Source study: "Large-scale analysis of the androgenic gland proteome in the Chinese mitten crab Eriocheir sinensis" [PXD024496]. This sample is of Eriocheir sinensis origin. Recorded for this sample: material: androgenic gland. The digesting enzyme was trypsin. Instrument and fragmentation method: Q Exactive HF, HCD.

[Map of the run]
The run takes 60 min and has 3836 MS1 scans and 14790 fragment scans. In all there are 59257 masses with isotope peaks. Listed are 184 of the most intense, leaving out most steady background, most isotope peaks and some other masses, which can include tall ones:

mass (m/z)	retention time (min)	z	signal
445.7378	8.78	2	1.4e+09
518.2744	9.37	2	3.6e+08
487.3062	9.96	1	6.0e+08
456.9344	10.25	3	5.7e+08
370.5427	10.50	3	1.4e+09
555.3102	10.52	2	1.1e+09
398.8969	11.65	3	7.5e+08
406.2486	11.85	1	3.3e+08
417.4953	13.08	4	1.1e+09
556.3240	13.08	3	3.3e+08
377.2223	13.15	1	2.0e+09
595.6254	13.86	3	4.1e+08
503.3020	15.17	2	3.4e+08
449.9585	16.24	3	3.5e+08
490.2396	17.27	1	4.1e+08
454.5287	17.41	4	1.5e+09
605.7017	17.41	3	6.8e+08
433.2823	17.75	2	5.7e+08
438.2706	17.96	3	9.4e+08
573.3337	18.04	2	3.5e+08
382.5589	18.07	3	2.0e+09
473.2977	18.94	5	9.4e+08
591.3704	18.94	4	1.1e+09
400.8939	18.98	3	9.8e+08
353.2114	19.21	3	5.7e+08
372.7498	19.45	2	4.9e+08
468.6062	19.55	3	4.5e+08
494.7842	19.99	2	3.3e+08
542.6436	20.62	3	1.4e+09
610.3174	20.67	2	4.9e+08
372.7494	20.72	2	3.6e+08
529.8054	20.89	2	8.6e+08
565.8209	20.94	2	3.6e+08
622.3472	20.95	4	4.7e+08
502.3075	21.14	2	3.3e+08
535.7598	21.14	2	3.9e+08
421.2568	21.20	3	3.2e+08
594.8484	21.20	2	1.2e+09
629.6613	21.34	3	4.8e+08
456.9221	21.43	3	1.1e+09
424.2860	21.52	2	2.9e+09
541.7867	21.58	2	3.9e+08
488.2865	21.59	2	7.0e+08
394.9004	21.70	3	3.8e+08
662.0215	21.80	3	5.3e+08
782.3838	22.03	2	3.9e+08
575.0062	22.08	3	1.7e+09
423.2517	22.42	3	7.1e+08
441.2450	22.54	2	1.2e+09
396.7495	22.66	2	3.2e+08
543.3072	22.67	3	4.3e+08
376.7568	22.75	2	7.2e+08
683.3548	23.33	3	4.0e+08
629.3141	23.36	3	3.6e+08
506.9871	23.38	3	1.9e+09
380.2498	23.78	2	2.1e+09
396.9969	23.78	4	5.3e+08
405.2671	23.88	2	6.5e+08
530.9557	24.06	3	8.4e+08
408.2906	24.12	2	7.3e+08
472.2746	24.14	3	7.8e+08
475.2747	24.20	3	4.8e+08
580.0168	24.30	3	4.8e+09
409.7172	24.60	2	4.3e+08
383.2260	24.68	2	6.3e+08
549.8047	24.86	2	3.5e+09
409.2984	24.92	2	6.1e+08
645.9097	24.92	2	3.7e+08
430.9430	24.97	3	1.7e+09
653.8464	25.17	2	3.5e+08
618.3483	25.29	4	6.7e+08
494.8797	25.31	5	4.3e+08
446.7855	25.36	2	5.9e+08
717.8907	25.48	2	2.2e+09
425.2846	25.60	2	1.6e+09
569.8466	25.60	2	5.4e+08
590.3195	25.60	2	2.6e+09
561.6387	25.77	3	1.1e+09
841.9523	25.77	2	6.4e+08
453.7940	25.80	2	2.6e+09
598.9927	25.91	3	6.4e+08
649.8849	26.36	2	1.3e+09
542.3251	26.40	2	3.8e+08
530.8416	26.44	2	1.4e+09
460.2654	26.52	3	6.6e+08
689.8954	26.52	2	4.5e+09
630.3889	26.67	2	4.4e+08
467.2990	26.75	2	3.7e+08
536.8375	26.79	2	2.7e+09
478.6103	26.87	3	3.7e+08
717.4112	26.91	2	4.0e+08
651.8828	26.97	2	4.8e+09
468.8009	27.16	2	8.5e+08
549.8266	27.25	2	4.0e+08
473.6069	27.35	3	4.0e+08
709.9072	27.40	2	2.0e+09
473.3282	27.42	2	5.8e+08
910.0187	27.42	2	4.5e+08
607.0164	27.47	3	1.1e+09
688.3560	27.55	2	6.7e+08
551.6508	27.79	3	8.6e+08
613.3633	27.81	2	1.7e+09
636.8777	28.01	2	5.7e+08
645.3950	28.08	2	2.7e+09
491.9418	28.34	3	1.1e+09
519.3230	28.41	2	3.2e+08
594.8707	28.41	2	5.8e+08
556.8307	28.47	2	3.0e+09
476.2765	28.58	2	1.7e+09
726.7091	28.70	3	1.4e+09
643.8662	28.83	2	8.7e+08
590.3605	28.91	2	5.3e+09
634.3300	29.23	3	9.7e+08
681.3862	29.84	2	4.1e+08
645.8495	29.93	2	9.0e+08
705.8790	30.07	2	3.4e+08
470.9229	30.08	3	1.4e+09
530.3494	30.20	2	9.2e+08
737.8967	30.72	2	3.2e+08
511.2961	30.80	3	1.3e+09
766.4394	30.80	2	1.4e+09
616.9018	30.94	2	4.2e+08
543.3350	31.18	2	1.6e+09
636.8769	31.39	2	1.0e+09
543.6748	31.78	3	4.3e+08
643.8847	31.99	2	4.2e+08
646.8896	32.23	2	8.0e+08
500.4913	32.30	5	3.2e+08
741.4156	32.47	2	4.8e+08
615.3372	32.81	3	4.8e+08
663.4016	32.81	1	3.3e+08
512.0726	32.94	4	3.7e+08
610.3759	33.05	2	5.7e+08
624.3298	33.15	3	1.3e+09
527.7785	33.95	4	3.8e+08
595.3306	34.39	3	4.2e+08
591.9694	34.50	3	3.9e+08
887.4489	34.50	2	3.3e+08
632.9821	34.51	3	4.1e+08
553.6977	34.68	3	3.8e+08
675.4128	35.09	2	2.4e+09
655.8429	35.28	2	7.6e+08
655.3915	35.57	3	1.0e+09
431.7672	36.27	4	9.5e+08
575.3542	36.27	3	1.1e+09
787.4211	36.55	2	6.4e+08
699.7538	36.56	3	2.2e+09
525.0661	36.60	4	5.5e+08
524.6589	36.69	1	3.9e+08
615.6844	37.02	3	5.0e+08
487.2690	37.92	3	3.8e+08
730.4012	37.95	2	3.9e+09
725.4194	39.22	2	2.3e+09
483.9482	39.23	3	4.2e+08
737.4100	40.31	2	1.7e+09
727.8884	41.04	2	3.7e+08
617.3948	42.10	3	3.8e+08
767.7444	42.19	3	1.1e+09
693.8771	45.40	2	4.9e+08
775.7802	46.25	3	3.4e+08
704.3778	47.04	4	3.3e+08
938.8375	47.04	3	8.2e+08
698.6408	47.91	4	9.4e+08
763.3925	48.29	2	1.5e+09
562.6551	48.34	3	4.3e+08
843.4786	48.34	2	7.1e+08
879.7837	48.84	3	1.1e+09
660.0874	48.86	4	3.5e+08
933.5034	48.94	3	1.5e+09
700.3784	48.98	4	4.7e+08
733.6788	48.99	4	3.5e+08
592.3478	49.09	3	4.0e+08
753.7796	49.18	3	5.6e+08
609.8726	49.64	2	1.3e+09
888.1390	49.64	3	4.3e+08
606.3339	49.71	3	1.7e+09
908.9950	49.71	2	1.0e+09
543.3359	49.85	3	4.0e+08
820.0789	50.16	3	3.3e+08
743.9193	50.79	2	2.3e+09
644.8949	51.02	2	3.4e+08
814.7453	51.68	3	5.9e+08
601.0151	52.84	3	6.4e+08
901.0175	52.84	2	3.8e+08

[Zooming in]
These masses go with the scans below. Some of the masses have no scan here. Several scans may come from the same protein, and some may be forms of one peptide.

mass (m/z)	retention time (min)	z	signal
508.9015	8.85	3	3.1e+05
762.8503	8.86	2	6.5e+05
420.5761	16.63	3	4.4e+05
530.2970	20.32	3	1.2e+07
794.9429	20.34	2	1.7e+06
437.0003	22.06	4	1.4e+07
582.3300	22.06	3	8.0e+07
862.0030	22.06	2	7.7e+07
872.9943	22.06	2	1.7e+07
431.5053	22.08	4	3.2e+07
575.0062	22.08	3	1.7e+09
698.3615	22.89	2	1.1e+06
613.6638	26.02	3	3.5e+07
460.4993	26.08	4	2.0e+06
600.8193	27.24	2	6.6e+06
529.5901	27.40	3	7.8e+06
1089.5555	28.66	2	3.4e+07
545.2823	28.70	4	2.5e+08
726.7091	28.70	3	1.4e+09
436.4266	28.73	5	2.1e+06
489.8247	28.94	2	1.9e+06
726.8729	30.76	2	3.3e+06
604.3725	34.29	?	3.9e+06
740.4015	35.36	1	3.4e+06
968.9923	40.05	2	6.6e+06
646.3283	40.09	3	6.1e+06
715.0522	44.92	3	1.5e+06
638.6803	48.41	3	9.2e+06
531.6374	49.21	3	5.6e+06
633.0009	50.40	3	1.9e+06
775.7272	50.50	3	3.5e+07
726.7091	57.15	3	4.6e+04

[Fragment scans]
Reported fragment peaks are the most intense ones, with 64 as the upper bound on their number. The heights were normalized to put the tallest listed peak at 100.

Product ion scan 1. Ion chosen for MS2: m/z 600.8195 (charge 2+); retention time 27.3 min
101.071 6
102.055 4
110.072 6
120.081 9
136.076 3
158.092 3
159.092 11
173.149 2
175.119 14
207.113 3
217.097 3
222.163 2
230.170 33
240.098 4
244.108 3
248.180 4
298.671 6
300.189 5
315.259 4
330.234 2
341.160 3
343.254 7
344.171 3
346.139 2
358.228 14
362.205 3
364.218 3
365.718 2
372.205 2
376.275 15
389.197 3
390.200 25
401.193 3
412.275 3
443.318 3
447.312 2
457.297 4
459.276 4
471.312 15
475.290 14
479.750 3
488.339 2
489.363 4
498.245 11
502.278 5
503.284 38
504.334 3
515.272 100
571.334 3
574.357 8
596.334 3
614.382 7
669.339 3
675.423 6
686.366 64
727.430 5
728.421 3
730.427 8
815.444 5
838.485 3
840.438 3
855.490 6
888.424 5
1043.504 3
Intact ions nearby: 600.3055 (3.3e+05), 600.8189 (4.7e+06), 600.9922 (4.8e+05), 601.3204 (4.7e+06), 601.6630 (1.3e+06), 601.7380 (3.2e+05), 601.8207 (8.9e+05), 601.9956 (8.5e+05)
Top hit: [+229.1629]-LNNDPGWR
Estimated confidence: 95%
Competing matches: none
From: 5'-3' exoribonuclease 2 homolog (Xrn2, A0A2I6QAZ6, Eriocheir sinensis)
Peak identities: y1-NH3 at 158.092; immonium W at 159.092; y1 at 175.119; intact tag at 230.170; internal-GW at 244.108; a1 at 315.259; internal-PGW at 341.160; b1 at 343.254; y2-NH3 at 344.171; y3-NH3 at 401.193; b2 at 457.297; y4-NH3 at 498.245; y4 at 515.272; b3 at 571.334; b4-NH3 at 669.339; b4 at 686.366; b6 at 840.438

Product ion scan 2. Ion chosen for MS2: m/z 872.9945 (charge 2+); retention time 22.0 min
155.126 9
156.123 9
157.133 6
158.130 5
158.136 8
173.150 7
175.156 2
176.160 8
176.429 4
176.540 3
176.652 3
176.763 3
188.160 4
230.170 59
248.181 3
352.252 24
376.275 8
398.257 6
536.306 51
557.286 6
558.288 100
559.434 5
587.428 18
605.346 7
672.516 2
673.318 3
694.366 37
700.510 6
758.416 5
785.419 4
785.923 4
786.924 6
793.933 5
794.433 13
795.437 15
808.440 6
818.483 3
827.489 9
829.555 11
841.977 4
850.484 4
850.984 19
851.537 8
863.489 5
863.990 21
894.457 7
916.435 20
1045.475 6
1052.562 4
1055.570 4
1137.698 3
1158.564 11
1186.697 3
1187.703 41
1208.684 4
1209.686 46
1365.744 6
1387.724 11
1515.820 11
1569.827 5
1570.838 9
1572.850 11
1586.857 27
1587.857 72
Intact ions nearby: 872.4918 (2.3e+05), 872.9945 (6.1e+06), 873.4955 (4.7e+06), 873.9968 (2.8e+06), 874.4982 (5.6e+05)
Top hit: [+229.1629]-K[+229.1629]LEAATDC[+57.0215]K[+229.1629], carrying a sodium ion in place of a proton (+21.982 Da) at an undetermined site
Estimated confidence: 90%
Competing matches: none
From: Arginine kinase (Q9NH48, Eriocheir sinensis)
Peak identities: intact tag at 230.170; y1 at 376.275; y2 at 536.306; a1 at 559.434; b1 at 587.428; b7 2+ at 605.346; a2 at 672.516; y3 at 673.318; b2 at 700.510; b3 at 829.555; prec-H2O 2+ at 863.990; y6 at 916.435; y7 at 1045.475; y8 at 1158.564; b7 at 1209.686

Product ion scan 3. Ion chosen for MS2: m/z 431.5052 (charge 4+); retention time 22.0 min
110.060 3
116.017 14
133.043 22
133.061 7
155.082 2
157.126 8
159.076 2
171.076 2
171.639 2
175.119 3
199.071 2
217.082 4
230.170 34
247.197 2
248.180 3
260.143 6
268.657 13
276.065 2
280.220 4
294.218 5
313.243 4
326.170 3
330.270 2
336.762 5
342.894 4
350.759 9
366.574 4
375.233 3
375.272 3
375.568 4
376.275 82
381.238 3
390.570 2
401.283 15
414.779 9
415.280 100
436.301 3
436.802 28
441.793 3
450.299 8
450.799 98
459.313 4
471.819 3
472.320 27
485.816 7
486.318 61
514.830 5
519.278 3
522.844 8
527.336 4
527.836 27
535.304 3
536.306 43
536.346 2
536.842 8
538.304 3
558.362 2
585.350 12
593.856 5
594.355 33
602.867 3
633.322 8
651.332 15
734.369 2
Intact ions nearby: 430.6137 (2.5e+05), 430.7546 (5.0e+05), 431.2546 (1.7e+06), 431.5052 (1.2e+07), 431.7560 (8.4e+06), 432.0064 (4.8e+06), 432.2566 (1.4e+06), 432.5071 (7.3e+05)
Relative to scan 2, the neutral mass is about 21.98 Da lighter. Recurring here: that scan's y1 and y2. Shifted by that mass, divided by the ion's charge: that scan's b7 2+ to 594.355, y3 to 651.332.
Top hit: [+229.1629]-K[+229.1629]LEAATDC[+57.0215]K[+229.1629]
Estimated confidence: 99%
Competing matches: none
From: Arginine kinase (Q9NH48, Eriocheir sinensis)
Peak identities: immonium C(cam) at 133.043; internal-TD-H2O at 199.071; internal-TD at 217.082; intact tag at 230.170; y2-NH3 2+ at 260.143; y2 2+ at 268.657; internal-DC[+57.0215] at 276.065; b1 2+ at 294.218; y3 2+ at 326.170; b2 2+ at 350.759; y1 at 376.275; b3 2+ at 415.280; b4-H2O 2+ at 441.793; b4 2+ at 450.799; b5 2+ at 486.318; y2-NH3 at 519.278; b6-H2O 2+ at 527.836; y2 at 536.306; b6 2+ at 536.842; b7-H2O 2+ at 585.350; b7 2+ at 594.355; y3-H2O at 633.322; y3 at 651.332; y4-H2O at 734.369

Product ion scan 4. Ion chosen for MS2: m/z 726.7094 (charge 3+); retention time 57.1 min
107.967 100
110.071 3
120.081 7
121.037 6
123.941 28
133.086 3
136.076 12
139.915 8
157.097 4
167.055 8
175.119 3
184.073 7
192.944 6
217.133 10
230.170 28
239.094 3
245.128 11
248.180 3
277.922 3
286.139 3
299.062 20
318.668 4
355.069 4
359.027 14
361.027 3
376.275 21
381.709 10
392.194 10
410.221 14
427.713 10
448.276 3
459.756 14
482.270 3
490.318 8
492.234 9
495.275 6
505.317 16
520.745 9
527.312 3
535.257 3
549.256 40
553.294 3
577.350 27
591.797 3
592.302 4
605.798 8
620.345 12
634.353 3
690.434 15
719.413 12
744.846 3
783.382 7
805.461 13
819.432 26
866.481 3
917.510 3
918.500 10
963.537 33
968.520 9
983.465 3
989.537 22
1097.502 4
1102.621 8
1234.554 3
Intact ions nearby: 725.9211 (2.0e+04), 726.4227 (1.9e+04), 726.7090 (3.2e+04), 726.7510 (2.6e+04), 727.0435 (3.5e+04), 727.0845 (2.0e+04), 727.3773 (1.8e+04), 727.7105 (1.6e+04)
Top hit: [+229.1629]-GEHTEAEGGIYDISNK[+229.1629]
Estimated confidence: 99%
Competing matches: none
From: Arginine kinase (Q9NH48, Eriocheir sinensis)
Peak identities: immonium H at 110.071; immonium Y at 136.076; intact tag at 230.170; b4-H2O 2+ at 318.668; y1 at 376.275; b5 2+ at 392.194; b6 2+ at 427.713; y2 at 490.318; b7 2+ at 492.234; b8 2+ at 520.745; b9 2+ at 549.256; b3 at 553.294; y3 at 577.350; b10 2+ at 605.798; y4 at 690.434; b12 2+ at 744.846; b5 at 783.382; y5 at 805.461; y6 at 968.520; b7 at 983.465; b9 at 1097.502

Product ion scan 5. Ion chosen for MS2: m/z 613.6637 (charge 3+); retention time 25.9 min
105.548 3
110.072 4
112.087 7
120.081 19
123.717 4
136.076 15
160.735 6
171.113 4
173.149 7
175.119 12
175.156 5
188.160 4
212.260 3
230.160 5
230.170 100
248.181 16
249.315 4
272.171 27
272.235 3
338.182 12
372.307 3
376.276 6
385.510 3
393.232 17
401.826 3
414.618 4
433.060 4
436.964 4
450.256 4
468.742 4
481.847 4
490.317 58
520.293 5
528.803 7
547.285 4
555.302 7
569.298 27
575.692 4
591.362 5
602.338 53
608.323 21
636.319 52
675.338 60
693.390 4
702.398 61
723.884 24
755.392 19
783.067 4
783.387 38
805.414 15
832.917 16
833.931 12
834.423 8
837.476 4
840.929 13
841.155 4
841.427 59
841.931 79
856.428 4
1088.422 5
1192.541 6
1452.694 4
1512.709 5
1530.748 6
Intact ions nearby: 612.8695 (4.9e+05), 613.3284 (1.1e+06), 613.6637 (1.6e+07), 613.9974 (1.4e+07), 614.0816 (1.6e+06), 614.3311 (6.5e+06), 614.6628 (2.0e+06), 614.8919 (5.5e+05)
Top hit: [+229.1629]-YGGEFPTRPDNK[+229.1629]
Estimated confidence: 99%
Competing matches: none
From: Hemocyanin subunit 1 (A0A8K1X2Y2, Eriocheir sinensis)
Peak identities: immonium R-NH3 at 112.087; immonium F at 120.081; immonium Y at 136.076; intact tag at 230.170; y1 at 376.276; b1 at 393.232; b2 at 450.256; y2 at 490.317; y7-NH3 2+ at 520.293; y7 2+ at 528.803; b8 2+ at 569.298; y8 2+ at 602.338; a4 at 608.323; b4 at 636.319; b10 2+ at 675.338; y4 at 702.398; y11 2+ at 723.884; a5 at 755.392; b5 at 783.387

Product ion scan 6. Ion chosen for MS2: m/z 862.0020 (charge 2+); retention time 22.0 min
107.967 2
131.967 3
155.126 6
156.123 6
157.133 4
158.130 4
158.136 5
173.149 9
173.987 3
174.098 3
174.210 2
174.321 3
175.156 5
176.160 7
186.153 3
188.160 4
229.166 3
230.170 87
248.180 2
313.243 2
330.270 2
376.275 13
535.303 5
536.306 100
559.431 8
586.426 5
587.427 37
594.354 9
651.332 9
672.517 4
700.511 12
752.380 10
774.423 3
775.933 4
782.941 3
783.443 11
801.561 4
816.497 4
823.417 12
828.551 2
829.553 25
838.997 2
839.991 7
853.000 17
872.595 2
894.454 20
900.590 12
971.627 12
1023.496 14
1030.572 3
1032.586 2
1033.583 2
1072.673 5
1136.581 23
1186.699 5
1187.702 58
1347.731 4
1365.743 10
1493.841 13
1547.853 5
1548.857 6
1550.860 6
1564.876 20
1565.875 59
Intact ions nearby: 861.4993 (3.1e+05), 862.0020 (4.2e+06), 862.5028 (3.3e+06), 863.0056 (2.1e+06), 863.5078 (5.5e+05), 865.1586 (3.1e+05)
The same neutral mass as scan 3, at another charge and at about the same time. Shared peaks include that scan's b7 2+, y1, y2 and y3.
Top hit: [+229.1629]-K[+229.1629]LEAATDC[+57.0215]K[+229.1629]
Estimated confidence: 99%
Competing matches: none
From: Arginine kinase (Q9NH48, Eriocheir sinensis)
Peak identities: intact tag at 230.170; y1 at 376.275; y2 at 536.306; a1 at 559.431; b1 at 587.427; b7 2+ at 594.354; y3 at 651.332; a2 at 672.517; b2 at 700.511; y4 at 752.380; a3 at 801.561; y5 at 823.417; b3 at 829.553; prec-H2O 2+ at 853.000; a4 at 872.595; y6 at 894.454; b4 at 900.590; b5 at 971.627; y7 at 1023.496; b6 at 1072.673; y8 at 1136.581; b7 at 1187.702; b8 at 1347.731

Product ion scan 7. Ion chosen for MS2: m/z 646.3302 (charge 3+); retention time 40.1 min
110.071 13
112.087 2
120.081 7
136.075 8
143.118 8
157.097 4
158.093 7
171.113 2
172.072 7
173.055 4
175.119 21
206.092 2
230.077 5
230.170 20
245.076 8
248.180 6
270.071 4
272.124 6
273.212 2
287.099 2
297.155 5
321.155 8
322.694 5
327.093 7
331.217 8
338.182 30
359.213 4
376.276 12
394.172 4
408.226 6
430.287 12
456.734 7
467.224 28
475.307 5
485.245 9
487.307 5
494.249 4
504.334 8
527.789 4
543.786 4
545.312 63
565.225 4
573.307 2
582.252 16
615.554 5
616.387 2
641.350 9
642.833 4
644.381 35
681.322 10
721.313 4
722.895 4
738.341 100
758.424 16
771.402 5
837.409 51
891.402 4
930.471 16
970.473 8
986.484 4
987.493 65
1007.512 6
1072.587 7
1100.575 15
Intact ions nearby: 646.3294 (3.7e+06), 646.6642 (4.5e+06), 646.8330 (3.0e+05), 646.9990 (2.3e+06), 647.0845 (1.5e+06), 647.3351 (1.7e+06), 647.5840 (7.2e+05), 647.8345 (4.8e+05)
Top hit: [+229.1629]-TVDVNGDGLVGVDEYR
Estimated confidence: 99%
Competing matches: none
From: a variant or close relative of Sarcoplasmic calcium-binding protein variant b (SCPb, A0A0B5JGW7, Eriocheir sinensis)
Peak identities: immonium R-NH3 at 112.087; immonium Y at 136.075; internal-GL-CO at 143.118; internal-VG at 157.097; y1-NH3 at 158.093; internal-GL at 171.113; internal-NG at 172.072; internal-GD at 173.055; y1 at 175.119; internal-GDG at 230.077; intact tag at 230.170; internal-DE at 245.076; internal-GVD at 272.124; internal-NGD at 287.099; y2-NH3 at 321.155; b1 at 331.217; y2 at 338.182; b2 at 430.287; y3 at 467.224; b3 at 545.312; y4-NH3 at 565.225; y4 at 582.252; a4 at 616.387; b4 at 644.381; y5 at 681.322; y6-NH3 at 721.313; y6 at 738.341; b5 at 758.424; y7 at 837.409; b7 at 930.471; b8-NH3 at 970.473; b8 at 987.493; y9 at 1007.512; a9 at 1072.587; b9 at 1100.575

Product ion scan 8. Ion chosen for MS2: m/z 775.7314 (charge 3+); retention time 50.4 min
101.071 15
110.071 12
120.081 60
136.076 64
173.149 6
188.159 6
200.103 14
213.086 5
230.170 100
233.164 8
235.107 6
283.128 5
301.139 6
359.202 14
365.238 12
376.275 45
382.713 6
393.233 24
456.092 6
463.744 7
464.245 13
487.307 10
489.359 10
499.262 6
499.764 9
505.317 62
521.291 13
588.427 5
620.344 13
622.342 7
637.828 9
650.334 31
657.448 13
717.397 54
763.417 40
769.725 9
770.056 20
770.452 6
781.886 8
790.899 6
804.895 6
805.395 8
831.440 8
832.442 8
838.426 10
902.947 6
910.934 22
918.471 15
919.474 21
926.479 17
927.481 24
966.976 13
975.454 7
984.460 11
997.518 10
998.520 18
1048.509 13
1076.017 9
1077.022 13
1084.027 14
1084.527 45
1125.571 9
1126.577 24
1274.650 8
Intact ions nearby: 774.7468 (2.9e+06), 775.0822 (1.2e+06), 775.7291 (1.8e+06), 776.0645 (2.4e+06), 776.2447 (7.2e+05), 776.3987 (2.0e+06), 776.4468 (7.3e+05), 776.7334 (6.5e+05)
Top hit: not identified

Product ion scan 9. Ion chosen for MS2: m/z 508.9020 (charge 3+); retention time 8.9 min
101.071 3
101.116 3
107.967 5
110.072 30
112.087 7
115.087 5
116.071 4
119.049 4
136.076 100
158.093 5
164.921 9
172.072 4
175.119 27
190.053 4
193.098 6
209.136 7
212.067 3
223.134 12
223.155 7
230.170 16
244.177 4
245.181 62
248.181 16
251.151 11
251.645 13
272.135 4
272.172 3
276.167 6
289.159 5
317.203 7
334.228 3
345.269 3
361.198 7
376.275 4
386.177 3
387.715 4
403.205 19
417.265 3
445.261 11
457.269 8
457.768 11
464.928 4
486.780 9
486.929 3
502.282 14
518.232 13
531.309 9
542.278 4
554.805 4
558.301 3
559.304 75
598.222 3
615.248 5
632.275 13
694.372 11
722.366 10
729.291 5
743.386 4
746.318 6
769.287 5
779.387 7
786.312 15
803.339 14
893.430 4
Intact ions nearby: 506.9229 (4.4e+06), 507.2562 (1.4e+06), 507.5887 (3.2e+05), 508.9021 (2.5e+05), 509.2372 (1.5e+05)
Top hit: [+229.1629]-SQGGYGNNDNNR
Estimated confidence: 99%
Competing matches: none
From: 5'-3' exoribonuclease 2 homolog (Xrn2, A0A2I6QAZ6, Eriocheir sinensis)
Peak identities: immonium Q at 101.071; immonium R-NH3 at 112.087; immonium Y at 136.076; y1-NH3 at 158.093; internal-GN at 172.072; y1 at 175.119; intact tag at 230.170; y2-NH3 at 272.135; y2 at 289.159; b1 at 317.203; y3-NH3 at 386.177; y3 at 403.205; a2 at 417.265; b2 at 445.261; b3 at 502.282; y4 at 518.232; a4 at 531.309; b4-NH3 at 542.278; b4 at 559.304; y5-NH3 at 615.248; y5 at 632.275; a5 at 694.372; b5 at 722.366; y6-NH3 at 729.291; y6 at 746.318; b6 at 779.387; y7-NH3 at 786.312; y7 at 803.339; b7 at 893.430

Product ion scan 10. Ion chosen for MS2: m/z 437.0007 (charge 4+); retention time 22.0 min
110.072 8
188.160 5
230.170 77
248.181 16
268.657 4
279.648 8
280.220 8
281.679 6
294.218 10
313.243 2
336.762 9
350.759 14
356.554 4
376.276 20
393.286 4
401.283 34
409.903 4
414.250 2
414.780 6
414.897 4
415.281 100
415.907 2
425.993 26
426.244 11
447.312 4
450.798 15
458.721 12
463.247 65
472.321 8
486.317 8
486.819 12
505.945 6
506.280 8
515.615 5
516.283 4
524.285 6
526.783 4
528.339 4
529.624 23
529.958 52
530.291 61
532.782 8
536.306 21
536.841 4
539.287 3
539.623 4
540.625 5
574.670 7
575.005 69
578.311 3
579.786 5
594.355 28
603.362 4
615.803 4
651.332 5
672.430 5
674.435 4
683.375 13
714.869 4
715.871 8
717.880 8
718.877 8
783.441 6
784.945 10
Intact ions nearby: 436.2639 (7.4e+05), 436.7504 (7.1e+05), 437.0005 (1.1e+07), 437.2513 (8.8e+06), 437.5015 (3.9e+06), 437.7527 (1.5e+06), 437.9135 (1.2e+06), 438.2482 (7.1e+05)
Relative to scan 3, this peptide measures about 21.98 Da heavier. Shared peaks include that scan's b2 2+, b3 2+, b4 2+, b5 2+, b6 2+, y1, y2 and y2 2+.
Top hit: [+229.1629]-K[+229.1629]LEAATDC[+57.0215]K[+229.1629] + a sodium ion in place of a proton (+21.982 Da) (site open)
Estimated confidence: 90%
Competing matches: none
From: Arginine kinase (Q9NH48, Eriocheir sinensis)
Peak identities: intact tag at 230.170; y2 2+ at 268.657; b1 2+ at 294.218; b2 2+ at 350.759; y1 at 376.276; b3 2+ at 415.281; b4 2+ at 450.798; y6 2+ at 458.721; b5 2+ at 486.317; y2 at 536.306; b6 2+ at 536.841; y8 2+ at 579.786

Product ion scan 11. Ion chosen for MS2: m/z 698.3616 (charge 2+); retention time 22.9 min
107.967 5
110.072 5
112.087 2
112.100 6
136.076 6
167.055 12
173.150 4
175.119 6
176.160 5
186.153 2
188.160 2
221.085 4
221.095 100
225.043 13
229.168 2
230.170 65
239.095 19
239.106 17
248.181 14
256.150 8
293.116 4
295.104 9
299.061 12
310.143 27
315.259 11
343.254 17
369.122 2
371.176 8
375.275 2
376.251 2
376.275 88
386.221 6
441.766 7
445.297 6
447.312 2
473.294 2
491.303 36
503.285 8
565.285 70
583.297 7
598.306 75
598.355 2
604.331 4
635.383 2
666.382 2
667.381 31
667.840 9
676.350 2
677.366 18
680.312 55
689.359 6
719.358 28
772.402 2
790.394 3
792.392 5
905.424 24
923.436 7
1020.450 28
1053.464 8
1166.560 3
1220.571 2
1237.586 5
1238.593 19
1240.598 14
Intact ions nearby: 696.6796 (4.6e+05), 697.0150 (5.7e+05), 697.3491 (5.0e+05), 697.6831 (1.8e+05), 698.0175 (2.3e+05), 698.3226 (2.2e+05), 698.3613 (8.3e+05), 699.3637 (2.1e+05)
Top hit: [+229.1629]-LC[+57.0215]TDADN[+0.9840]K[+229.1629]
Estimated confidence: 99%
Competing matches: none
From: Sarcoplasmic calcium-binding protein variant b (SCPb, A0A0B5JGW7, Eriocheir sinensis)
Peak identities: intact tag at 230.170; a1 at 315.259; b1 at 343.254; y1 at 376.275; y2-H2O at 473.294; y2 at 491.303; b2 at 503.285; b3 at 604.331; y4 at 677.366; prec-H2O 2+ at 689.359; b4 at 719.358; b5 at 790.394; y5 at 792.392; b6 at 905.424; b7 at 1020.450; y7 at 1053.464

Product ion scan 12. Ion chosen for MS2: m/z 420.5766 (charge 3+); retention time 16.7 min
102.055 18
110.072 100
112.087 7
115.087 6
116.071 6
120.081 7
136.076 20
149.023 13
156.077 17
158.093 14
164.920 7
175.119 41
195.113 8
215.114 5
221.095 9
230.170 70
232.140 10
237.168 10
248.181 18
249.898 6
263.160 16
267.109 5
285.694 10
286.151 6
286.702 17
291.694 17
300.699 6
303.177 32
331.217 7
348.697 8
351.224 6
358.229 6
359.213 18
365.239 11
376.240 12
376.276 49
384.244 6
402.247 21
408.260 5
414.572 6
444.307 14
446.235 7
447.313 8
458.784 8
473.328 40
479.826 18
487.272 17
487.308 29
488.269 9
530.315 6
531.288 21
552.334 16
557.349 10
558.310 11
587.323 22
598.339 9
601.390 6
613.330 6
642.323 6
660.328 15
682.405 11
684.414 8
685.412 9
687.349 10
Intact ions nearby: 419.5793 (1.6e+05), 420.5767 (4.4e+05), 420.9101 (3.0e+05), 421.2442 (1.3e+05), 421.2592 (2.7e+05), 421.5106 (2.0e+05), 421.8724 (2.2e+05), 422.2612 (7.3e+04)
Top hit: EK[+229.1629]LEEVAGR
Estimated confidence: 99%
Competing matches: none
From: Arginine kinase (Q9NH48, Eriocheir sinensis)
Peak identities: a1 at 102.055; immonium R-NH3 at 112.087; y1-NH3 at 158.093; y1 at 175.119; y2-NH3 at 215.114; intact tag at 230.170; y2 at 232.140; y3-NH3 at 286.151; b3-H2O 2+ at 291.694; b3 2+ at 300.699; y3 at 303.177; y4 at 402.247; prec-H2O 3+ at 414.572; b2 at 487.308; y5 at 531.288; y6-H2O at 642.323; y6 at 660.328

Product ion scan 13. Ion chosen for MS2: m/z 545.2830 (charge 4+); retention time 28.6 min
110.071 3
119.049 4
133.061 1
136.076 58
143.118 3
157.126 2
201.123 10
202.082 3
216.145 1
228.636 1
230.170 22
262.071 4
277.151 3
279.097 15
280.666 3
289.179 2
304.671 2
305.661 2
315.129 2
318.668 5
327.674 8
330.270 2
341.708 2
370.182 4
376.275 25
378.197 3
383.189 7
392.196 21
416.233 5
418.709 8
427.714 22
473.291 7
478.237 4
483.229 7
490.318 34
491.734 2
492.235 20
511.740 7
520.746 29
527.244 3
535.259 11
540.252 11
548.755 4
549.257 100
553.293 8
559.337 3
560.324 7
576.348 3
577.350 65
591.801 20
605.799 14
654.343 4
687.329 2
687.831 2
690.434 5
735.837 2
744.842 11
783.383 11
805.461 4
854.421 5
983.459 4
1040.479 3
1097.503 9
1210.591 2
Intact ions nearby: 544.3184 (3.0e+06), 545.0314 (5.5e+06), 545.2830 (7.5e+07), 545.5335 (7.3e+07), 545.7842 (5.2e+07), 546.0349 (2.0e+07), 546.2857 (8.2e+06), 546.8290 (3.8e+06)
The same neutral mass as scan 4, at another charge, but 29 min earlier. Recurring here: scan 4's b9 2+, b10 2+, b12 2+, y1, y2, y3, y4 and y5.
Top hit: [+229.1629]-GEHTEAEGGIYDISNK[+229.1629]
Estimated confidence: 99%
Competing matches: none
From: Arginine kinase (Q9NH48, Eriocheir sinensis)
Peak identities: immonium H at 110.071; immonium Y at 136.076; internal-IS at 201.123; internal-SN at 202.082; intact tag at 230.170; b3 2+ at 277.151; internal-YD at 279.097; y3-NH3 2+ at 280.666; y3 2+ at 289.179; internal-AEGG at 315.129; b4-H2O 2+ at 318.668; b4 2+ at 327.674; y1 at 376.275; b5-H2O 2+ at 383.189; b5 2+ at 392.196; b2 at 416.233; b6-H2O 2+ at 418.709; b6 2+ at 427.714; y2-NH3 at 473.291; b7-H2O 2+ at 483.229; y2 at 490.318; b7 2+ at 492.235; b8-H2O 2+ at 511.740; b8 2+ at 520.746; b9-H2O 2+ at 540.252; b9 2+ at 549.257; b3 at 553.293; y3-H2O at 559.337; y3-NH3 at 560.324; y3 at 577.350; b10 2+ at 605.799; b4 at 654.343; b11 2+ at 687.329; b11 2+ iso1 at 687.831; y4 at 690.434; b12-H2O 2+ at 735.837; b12 2+ at 744.842; b5 at 783.383; y5 at 805.461; b6 at 854.421; b7 at 983.459; b8 at 1040.479; b9 at 1097.503; b10 at 1210.591

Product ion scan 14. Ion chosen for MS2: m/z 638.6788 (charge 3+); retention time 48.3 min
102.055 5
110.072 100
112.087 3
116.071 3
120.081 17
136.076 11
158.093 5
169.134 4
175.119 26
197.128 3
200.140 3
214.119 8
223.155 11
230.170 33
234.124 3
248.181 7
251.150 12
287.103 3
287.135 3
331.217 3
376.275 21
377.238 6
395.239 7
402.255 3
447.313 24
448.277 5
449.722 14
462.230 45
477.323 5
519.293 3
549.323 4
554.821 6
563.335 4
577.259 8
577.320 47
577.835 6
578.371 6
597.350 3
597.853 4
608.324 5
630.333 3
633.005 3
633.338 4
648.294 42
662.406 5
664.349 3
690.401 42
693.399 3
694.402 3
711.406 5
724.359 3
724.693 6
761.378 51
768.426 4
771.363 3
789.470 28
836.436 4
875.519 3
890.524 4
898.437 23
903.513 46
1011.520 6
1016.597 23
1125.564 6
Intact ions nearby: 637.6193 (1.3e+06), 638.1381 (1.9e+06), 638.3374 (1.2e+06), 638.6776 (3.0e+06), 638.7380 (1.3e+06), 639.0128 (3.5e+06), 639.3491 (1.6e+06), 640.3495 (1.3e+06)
Top hit: [+229.1629]-FAEIVNLHLADGTER
Estimated confidence: 99%
Competing matches: none
From: Vacuolar proton pump subunit B (VATB, A0A5B9Y2E3, Eriocheir sinensis)
Peak identities: immonium E at 102.055; immonium H at 110.072; immonium R-NH3 at 112.087; immonium F at 120.081; y1-NH3 at 158.093; y1 at 175.119; internal-VN at 214.119; internal-LH-CO at 223.155; intact tag at 230.170; internal-LH at 251.150; y2-NH3 at 287.135; b1 at 377.238; b2 at 448.277; y8 2+ at 449.722; y4 at 462.230; a3 at 549.323; y5 at 577.259; b3 at 577.320; prec-NH3 3+ at 633.005; prec-NH3 3+ iso1 at 633.338; y6 at 648.294; a4 at 662.406; b4 at 690.401; y7 at 761.378; b5 at 789.470; a6 at 875.519; y8 at 898.437; b6 at 903.513; y9 at 1011.520; b7 at 1016.597; y10 at 1125.564

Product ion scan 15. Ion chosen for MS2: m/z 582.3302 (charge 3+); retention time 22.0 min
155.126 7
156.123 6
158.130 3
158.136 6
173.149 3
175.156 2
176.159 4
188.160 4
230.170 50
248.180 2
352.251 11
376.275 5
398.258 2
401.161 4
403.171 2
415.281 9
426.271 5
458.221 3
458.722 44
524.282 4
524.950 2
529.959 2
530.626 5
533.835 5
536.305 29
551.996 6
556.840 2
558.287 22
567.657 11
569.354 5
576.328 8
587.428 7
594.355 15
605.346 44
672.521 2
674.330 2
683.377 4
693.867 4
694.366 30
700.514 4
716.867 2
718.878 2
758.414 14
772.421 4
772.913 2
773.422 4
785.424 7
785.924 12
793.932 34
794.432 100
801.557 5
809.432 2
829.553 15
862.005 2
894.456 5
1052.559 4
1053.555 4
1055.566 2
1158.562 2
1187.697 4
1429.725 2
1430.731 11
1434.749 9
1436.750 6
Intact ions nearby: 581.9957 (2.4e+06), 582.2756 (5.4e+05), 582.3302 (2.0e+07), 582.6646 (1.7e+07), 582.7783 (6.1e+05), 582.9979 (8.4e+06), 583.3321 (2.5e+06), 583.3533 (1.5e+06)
The same neutral mass as scan 10, in a different charge state and at about the same time. The peaks in common include that scan's b3 2+, y1, y2 and y6 2+.
Top hit: [+229.1629]-K[+229.1629]LEAATDC[+57.0215]K[+229.1629] with a sodium ion in place of a proton (+21.982 Da); the site is not settled
Estimated confidence: 90%
Competing matches: none
From: Arginine kinase (Q9NH48, Eriocheir sinensis)
Peak identities: intact tag at 230.170; y1 at 376.275; b3 2+ at 415.281; y6 2+ at 458.722; y2 at 536.305; prec-H2O 3+ at 576.328; b1 at 587.428; b7 2+ at 605.346; a2 at 672.521; b2 at 700.514; a3 at 801.557; b3 at 829.553; y8 at 1158.562

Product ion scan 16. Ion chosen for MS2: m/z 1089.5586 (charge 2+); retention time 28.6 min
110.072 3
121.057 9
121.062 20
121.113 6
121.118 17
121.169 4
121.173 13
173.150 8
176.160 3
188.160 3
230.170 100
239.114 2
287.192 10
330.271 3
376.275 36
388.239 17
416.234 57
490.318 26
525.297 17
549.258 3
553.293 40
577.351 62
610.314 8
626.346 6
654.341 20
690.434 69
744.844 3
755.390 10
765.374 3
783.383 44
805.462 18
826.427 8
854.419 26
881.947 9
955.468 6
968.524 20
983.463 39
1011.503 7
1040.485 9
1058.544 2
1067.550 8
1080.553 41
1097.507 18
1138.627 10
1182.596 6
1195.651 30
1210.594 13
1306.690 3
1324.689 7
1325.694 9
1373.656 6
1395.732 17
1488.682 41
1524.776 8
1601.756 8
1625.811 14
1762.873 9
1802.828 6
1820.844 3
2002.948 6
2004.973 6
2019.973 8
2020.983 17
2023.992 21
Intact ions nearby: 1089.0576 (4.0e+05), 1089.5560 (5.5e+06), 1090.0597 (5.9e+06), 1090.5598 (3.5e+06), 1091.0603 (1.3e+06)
The same neutral mass as scan 13, at another charge and at about the same time. The peaks in common include scan 13's b9 2+, b10, b12 2+, y1, y2, y3, y4 and y5.
Top hit: [+229.1629]-GEHTEAEGGIYDISNK[+229.1629]
Estimated confidence: 99%
Competing matches: none
From: Arginine kinase (Q9NH48, Eriocheir sinensis)
Peak identities: immonium H at 110.072; intact tag at 230.170; internal-HT at 239.114; b1 at 287.192; y1 at 376.275; a2 at 388.239; b2 at 416.234; y2 at 490.318; a3 at 525.297; b9 2+ at 549.258; b3 at 553.293; y3 at 577.351; a4 at 626.346; b4 at 654.341; y4 at 690.434; b12 2+ at 744.844; a5 at 755.390; b5-H2O at 765.374; b5 at 783.383; y5 at 805.462; a6 at 826.427; b6 at 854.419; y14 2+ at 881.947; a7 at 955.468; y6 at 968.524; b7 at 983.463; b8 at 1040.485; prec-H2O 2+ at 1080.553; b9 at 1097.507; y8 at 1138.627; a10 at 1182.596; y9 at 1195.651; b10 at 1210.594; y10-H2O at 1306.690; y10 at 1324.689; y10 iso1 at 1325.694; b11 at 1373.656; y11 at 1395.732; b12 at 1488.682; y12 at 1524.776; b13 at 1601.756; y13 at 1625.811; y14 at 1762.873; b15 at 1802.828

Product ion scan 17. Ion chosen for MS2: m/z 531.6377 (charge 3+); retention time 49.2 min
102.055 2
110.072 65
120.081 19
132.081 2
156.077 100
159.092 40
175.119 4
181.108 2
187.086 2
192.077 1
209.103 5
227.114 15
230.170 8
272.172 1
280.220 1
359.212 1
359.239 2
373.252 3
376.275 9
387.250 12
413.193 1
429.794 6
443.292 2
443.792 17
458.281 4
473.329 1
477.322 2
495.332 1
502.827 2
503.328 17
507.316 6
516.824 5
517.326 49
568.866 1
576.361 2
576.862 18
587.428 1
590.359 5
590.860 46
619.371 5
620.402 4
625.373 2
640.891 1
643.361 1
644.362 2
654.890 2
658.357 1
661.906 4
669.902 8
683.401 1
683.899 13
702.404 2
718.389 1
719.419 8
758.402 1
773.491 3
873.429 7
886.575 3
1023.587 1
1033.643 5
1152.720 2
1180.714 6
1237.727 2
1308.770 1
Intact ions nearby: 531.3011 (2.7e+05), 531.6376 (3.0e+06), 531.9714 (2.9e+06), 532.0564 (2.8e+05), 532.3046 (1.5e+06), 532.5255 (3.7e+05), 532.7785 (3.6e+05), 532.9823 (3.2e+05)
Top hit: [+229.1629]-K[+229.1629]GELFFWAH
Estimated confidence: 99%
Competing matches: none
From: Hemocyanin subunit 1 (A0A8K1X2Y2, Eriocheir sinensis)
Peak identities: immonium E at 102.055; immonium H at 110.072; immonium F at 120.081; y1 at 156.077; immonium W at 159.092; y2-H2O at 209.103; y2 at 227.114; intact tag at 230.170; b3 2+ at 387.250; y3 at 413.193; b4 2+ at 443.792; b5 2+ at 517.326; b1 at 587.428; b6 2+ at 590.860; b7 2+ at 683.899; b8 2+ at 719.419; b3 at 773.491; b4 at 886.575; b5 at 1033.643; a6 at 1152.720; b6 at 1180.714

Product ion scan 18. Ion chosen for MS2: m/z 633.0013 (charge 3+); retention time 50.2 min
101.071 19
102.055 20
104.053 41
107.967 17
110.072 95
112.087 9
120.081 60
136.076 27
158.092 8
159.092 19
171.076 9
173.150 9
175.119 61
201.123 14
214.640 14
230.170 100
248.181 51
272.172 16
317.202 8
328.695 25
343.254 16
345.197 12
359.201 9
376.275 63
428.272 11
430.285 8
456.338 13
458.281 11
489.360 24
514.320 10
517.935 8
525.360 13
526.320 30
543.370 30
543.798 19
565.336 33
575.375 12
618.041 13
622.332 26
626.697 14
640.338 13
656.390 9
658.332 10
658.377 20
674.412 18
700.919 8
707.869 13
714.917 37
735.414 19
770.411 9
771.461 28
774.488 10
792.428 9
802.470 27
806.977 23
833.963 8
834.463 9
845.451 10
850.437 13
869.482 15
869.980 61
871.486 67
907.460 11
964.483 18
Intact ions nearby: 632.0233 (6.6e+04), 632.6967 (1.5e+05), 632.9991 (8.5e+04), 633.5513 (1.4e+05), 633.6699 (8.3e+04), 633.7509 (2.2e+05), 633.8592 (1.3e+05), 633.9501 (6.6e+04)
Top hit: [+229.1629]-IISMQMGGDLGQVYR
Estimated confidence: 99%
Competing matches: none
From: Arginine kinase (Q9NH48, Eriocheir sinensis)
Peak identities: immonium Q at 101.071; immonium M at 104.053; immonium R-NH3 at 112.087; immonium Y at 136.076; y1-NH3 at 158.092; y1 at 175.119; intact tag at 230.170; b1 at 343.254; b2 at 456.338; b3-H2O at 525.360; b3 at 543.370; y5 at 622.332; b4 at 674.412; y6 at 735.414; b5 at 802.470; y7 at 850.437; y8 at 907.460; y9 at 964.483

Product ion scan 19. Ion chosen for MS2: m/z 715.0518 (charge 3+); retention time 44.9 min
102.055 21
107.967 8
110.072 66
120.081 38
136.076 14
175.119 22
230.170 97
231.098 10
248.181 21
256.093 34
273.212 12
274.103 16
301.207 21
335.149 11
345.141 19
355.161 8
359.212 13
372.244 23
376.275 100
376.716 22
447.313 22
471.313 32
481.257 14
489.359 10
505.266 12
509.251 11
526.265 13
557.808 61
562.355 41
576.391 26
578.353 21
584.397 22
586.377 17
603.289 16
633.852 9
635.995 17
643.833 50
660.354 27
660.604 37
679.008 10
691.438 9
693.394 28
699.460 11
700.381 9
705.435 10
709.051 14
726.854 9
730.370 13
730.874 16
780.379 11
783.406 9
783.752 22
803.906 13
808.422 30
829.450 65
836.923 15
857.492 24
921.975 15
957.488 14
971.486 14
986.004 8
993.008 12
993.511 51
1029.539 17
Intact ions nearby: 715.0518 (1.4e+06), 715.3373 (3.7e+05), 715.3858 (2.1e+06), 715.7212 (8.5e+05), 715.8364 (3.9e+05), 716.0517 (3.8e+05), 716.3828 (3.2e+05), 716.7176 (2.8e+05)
Top hit: no peptide assigned

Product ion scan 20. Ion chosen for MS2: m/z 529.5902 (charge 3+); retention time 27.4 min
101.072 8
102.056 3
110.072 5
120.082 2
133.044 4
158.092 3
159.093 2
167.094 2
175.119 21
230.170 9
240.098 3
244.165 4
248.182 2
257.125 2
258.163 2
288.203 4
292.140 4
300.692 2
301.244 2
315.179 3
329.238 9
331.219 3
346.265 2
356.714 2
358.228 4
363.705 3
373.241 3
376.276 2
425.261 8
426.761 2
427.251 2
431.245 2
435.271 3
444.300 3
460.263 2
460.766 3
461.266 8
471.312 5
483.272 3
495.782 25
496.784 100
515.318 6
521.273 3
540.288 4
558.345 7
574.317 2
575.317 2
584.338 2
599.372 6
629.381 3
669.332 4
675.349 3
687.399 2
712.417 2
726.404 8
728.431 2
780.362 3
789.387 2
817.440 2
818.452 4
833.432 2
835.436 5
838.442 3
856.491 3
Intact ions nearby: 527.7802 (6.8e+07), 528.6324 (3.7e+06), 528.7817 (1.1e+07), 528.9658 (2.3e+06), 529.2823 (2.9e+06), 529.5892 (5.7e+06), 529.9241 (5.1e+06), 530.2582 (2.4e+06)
Top hit: [+229.1629]-VWC[+57.0215]NEEDHLR
Estimated confidence: 99%
Competing matches: none
From: Arginine kinase (Q9NH48, Eriocheir sinensis)
Peak identities: immonium E at 102.056; immonium H at 110.072; immonium C(cam) at 133.044; y1-NH3 at 158.092; immonium W at 159.093; y1 at 175.119; intact tag at 230.170; y2 at 288.203; a1 at 301.244; b1 at 329.238; y3 at 425.261; b2 at 515.318; y4 at 540.288; y5 at 669.332; b3 at 675.349; y6-H2O at 780.362; b4 at 789.387

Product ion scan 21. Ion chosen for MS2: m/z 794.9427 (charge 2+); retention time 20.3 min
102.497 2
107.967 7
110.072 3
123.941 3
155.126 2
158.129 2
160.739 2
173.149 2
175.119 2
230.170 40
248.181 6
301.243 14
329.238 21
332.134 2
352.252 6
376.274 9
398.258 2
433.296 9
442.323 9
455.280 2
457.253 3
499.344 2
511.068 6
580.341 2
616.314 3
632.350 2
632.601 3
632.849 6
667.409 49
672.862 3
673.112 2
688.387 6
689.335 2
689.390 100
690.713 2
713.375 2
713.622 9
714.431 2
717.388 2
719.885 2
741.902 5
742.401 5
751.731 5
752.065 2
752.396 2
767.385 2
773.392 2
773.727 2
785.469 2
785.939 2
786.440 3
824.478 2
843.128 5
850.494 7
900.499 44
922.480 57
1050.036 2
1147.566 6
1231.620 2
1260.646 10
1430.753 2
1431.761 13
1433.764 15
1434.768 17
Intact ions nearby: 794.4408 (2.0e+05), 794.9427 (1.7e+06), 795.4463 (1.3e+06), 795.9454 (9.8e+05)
Top hit: [+229.1629]-VLGSQADPHGK[+229.1629] + a sodium ion in place of a proton (+21.982 Da) (site open)
Estimated confidence: 90%
Competing matches: none
From: Hemocyanin subunit 1 (A0A8K1X2Y2, Eriocheir sinensis)
Peak identities: immonium H at 110.072; intact tag at 230.170; a1 at 301.243; b1 at 329.238; y1 at 376.274; y2 at 433.296; b2 at 442.323; b3 at 499.344; y4 at 667.409; b5 at 714.431; b6 at 785.469; prec-H2O 2+ at 785.939; prec-NH3 2+ at 786.440; b7 at 922.480; y9 at 1147.566; y10 at 1260.646

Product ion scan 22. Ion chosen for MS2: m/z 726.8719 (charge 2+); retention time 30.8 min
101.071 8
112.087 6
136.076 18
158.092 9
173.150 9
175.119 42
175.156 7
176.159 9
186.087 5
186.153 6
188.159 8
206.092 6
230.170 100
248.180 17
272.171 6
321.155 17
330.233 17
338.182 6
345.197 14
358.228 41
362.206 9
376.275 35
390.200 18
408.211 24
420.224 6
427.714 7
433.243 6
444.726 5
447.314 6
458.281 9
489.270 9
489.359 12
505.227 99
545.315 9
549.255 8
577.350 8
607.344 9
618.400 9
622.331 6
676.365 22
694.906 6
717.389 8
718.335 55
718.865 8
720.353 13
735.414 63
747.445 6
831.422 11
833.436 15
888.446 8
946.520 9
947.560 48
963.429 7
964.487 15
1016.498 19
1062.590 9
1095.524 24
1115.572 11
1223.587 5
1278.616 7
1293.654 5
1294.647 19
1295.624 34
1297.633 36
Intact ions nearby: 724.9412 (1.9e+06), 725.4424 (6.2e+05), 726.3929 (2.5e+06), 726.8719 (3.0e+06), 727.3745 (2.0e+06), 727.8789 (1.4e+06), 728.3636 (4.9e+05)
Compared with scan 18, the neutral mass is about 444.25 Da lighter. Recurring here: scan 18's y1, y5, y6 and y9.
Top hit: [+229.1629]-QMGGDLGQVYR
Estimated confidence: 90%
Competing matches: none
From: Arginine kinase (Q9NH48, Eriocheir sinensis)
Peak identities: immonium Q at 101.071; immonium R-NH3 at 112.087; immonium Y at 136.076; y1-NH3 at 158.092; y1 at 175.119; intact tag at 230.170; y2-NH3 at 321.155; a1 at 330.233; y2 at 338.182; b1 at 358.228; y3-NH3 at 420.224; b2 at 489.270; y5 at 622.331; b5 at 718.335; y6 at 735.414; b6 at 831.422; b7 at 888.446; y9 at 964.487; b8 at 1016.498; y10 at 1095.524; b9 at 1115.572

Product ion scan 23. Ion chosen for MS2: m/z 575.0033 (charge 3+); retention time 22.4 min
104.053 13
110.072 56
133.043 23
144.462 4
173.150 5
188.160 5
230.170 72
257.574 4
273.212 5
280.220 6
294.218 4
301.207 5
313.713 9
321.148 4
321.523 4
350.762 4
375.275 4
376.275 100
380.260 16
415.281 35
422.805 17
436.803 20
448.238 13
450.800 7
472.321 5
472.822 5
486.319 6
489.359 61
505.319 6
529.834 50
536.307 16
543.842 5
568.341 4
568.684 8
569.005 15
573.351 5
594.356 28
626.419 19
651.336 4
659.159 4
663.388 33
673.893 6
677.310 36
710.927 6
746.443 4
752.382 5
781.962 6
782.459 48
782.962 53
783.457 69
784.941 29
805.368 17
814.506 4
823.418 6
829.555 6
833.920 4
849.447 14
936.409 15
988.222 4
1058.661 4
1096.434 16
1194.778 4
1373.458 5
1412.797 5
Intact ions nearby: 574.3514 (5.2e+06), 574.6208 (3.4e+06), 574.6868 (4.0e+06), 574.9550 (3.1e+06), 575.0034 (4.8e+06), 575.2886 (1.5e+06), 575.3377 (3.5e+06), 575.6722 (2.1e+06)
The same neutral mass as scan 6, in a different charge state and at about the same time. The peaks in common include scan 6's b3, b7 2+, y1, y2, y3, y4 and y5.
Top hit: [+229.1629]-K[+229.1629]LEAATDC[+57.0215]K[+229.1629]
Estimated confidence: 99%
Competing matches: none
From: Arginine kinase (Q9NH48, Eriocheir sinensis)
Peak identities: immonium C(cam) at 133.043; intact tag at 230.170; b1 2+ at 294.218; b2 2+ at 350.762; y1 at 376.275; b3 2+ at 415.281; b4 2+ at 450.800; b5 2+ at 486.319; y2 at 536.307; prec-H2O 3+ at 569.005; b7 2+ at 594.356; y3 at 651.336; y4 at 752.382; y5 at 823.418; b3 at 829.555

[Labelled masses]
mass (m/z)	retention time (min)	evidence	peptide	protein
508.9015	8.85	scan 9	[+229.1629]-SQGGYGNNDNNR	Xrn2
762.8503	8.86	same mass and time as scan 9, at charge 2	[+229.1629]-SQGGYGNNDNNR	Xrn2
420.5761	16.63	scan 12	EK[+229.1629]LEEVAGR	Arginine kinase (Q9NH48)
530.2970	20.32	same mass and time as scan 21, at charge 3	[+229.1629]-VLGSQADPHGK[+229.1629] with a sodium ion in place of a proton (+21.982 Da) (unlocalised)	Hemocyanin subunit 1 (A0A8K1X2Y2)
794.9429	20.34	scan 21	[+229.1629]-VLGSQADPHGK[+229.1629] plus a sodium ion in place of a proton (+21.982 Da), site not determined	Hemocyanin subunit 1 (A0A8K1X2Y2)
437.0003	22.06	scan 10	[+229.1629]-K[+229.1629]LEAATDC[+57.0215]K[+229.1629] plus a sodium ion in place of a proton (+21.982 Da), site not determined	Arginine kinase (Q9NH48)
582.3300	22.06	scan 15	[+229.1629]-K[+229.1629]LEAATDC[+57.0215]K[+229.1629] with a sodium ion in place of a proton (+21.982 Da); the site is not settled	Arginine kinase (Q9NH48)
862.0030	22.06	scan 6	[+229.1629]-K[+229.1629]LEAATDC[+57.0215]K[+229.1629]	Arginine kinase (Q9NH48)
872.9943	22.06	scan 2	[+229.1629]-K[+229.1629]LEAATDC[+57.0215]K[+229.1629] with a sodium ion in place of a proton (+21.982 Da) (unlocalised)	Arginine kinase (Q9NH48)
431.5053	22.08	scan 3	[+229.1629]-K[+229.1629]LEAATDC[+57.0215]K[+229.1629]	Arginine kinase (Q9NH48)
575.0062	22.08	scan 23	[+229.1629]-K[+229.1629]LEAATDC[+57.0215]K[+229.1629]	Arginine kinase (Q9NH48)
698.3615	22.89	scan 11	[+229.1629]-LC[+57.0215]TDADN[+0.9840]K[+229.1629]	SCPb
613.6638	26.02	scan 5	[+229.1629]-YGGEFPTRPDNK[+229.1629]	Hemocyanin subunit 1 (A0A8K1X2Y2)
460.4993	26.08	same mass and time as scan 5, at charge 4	[+229.1629]-YGGEFPTRPDNK[+229.1629]	Hemocyanin subunit 1 (A0A8K1X2Y2)
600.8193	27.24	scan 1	[+229.1629]-LNNDPGWR	Xrn2
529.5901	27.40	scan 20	[+229.1629]-VWC[+57.0215]NEEDHLR	Arginine kinase (Q9NH48)
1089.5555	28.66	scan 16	[+229.1629]-GEHTEAEGGIYDISNK[+229.1629]	Arginine kinase (Q9NH48)
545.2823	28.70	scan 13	[+229.1629]-GEHTEAEGGIYDISNK[+229.1629]	Arginine kinase (Q9NH48)
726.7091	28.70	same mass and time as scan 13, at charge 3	[+229.1629]-GEHTEAEGGIYDISNK[+229.1629]	Arginine kinase (Q9NH48)
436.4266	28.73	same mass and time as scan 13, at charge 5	[+229.1629]-GEHTEAEGGIYDISNK[+229.1629]	Arginine kinase (Q9NH48)
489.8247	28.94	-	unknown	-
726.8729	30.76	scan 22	[+229.1629]-QMGGDLGQVYR	Arginine kinase (Q9NH48)
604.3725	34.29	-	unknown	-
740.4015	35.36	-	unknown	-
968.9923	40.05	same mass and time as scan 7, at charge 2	[+229.1629]-TVDVNGDGLVGVDEYR	a variant or close relative of SCPb
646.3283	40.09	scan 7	[+229.1629]-TVDVNGDGLVGVDEYR	a variant or close relative of SCPb
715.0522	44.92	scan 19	unknown	-
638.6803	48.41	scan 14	[+229.1629]-FAEIVNLHLADGTER	VATB
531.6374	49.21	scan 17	[+229.1629]-K[+229.1629]GELFFWAH	Hemocyanin subunit 1 (A0A8K1X2Y2)
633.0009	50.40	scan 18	[+229.1629]-IISMQMGGDLGQVYR	Arginine kinase (Q9NH48)
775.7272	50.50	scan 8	unknown	-
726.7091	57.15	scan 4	[+229.1629]-GEHTEAEGGIYDISNK[+229.1629]	Arginine kinase (Q9NH48)

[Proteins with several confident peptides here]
- Scans 1 and 9: 2 peptides of 5'-3' exoribonuclease 2 homolog (Xrn2, A0A2I6QAZ6, Eriocheir sinensis). These scans cover residues 184-191 and 987-998 of its 1080 residues.
- Scans 2, 3, 4, 6, 10, 12, 13, 15, 16, 18, 20, 22 and 23: 6 peptides of Arginine kinase (Q9NH48, Eriocheir sinensis). These scans cover residues 16-24, 220-244, 295-303 and 313-328 of its 357 residues.
- Scans 5, 17 and 21: 3 peptides of Hemocyanin subunit 1 (A0A8K1X2Y2, Eriocheir sinensis). These scans cover residues 214-222, 262-273 and 348-358 of its 649 residues.
- Scans 7 and 11: 2 peptides of Sarcoplasmic calcium-binding protein variant b (SCPb, A0A0B5JGW7, Eriocheir sinensis) or of its close relatives.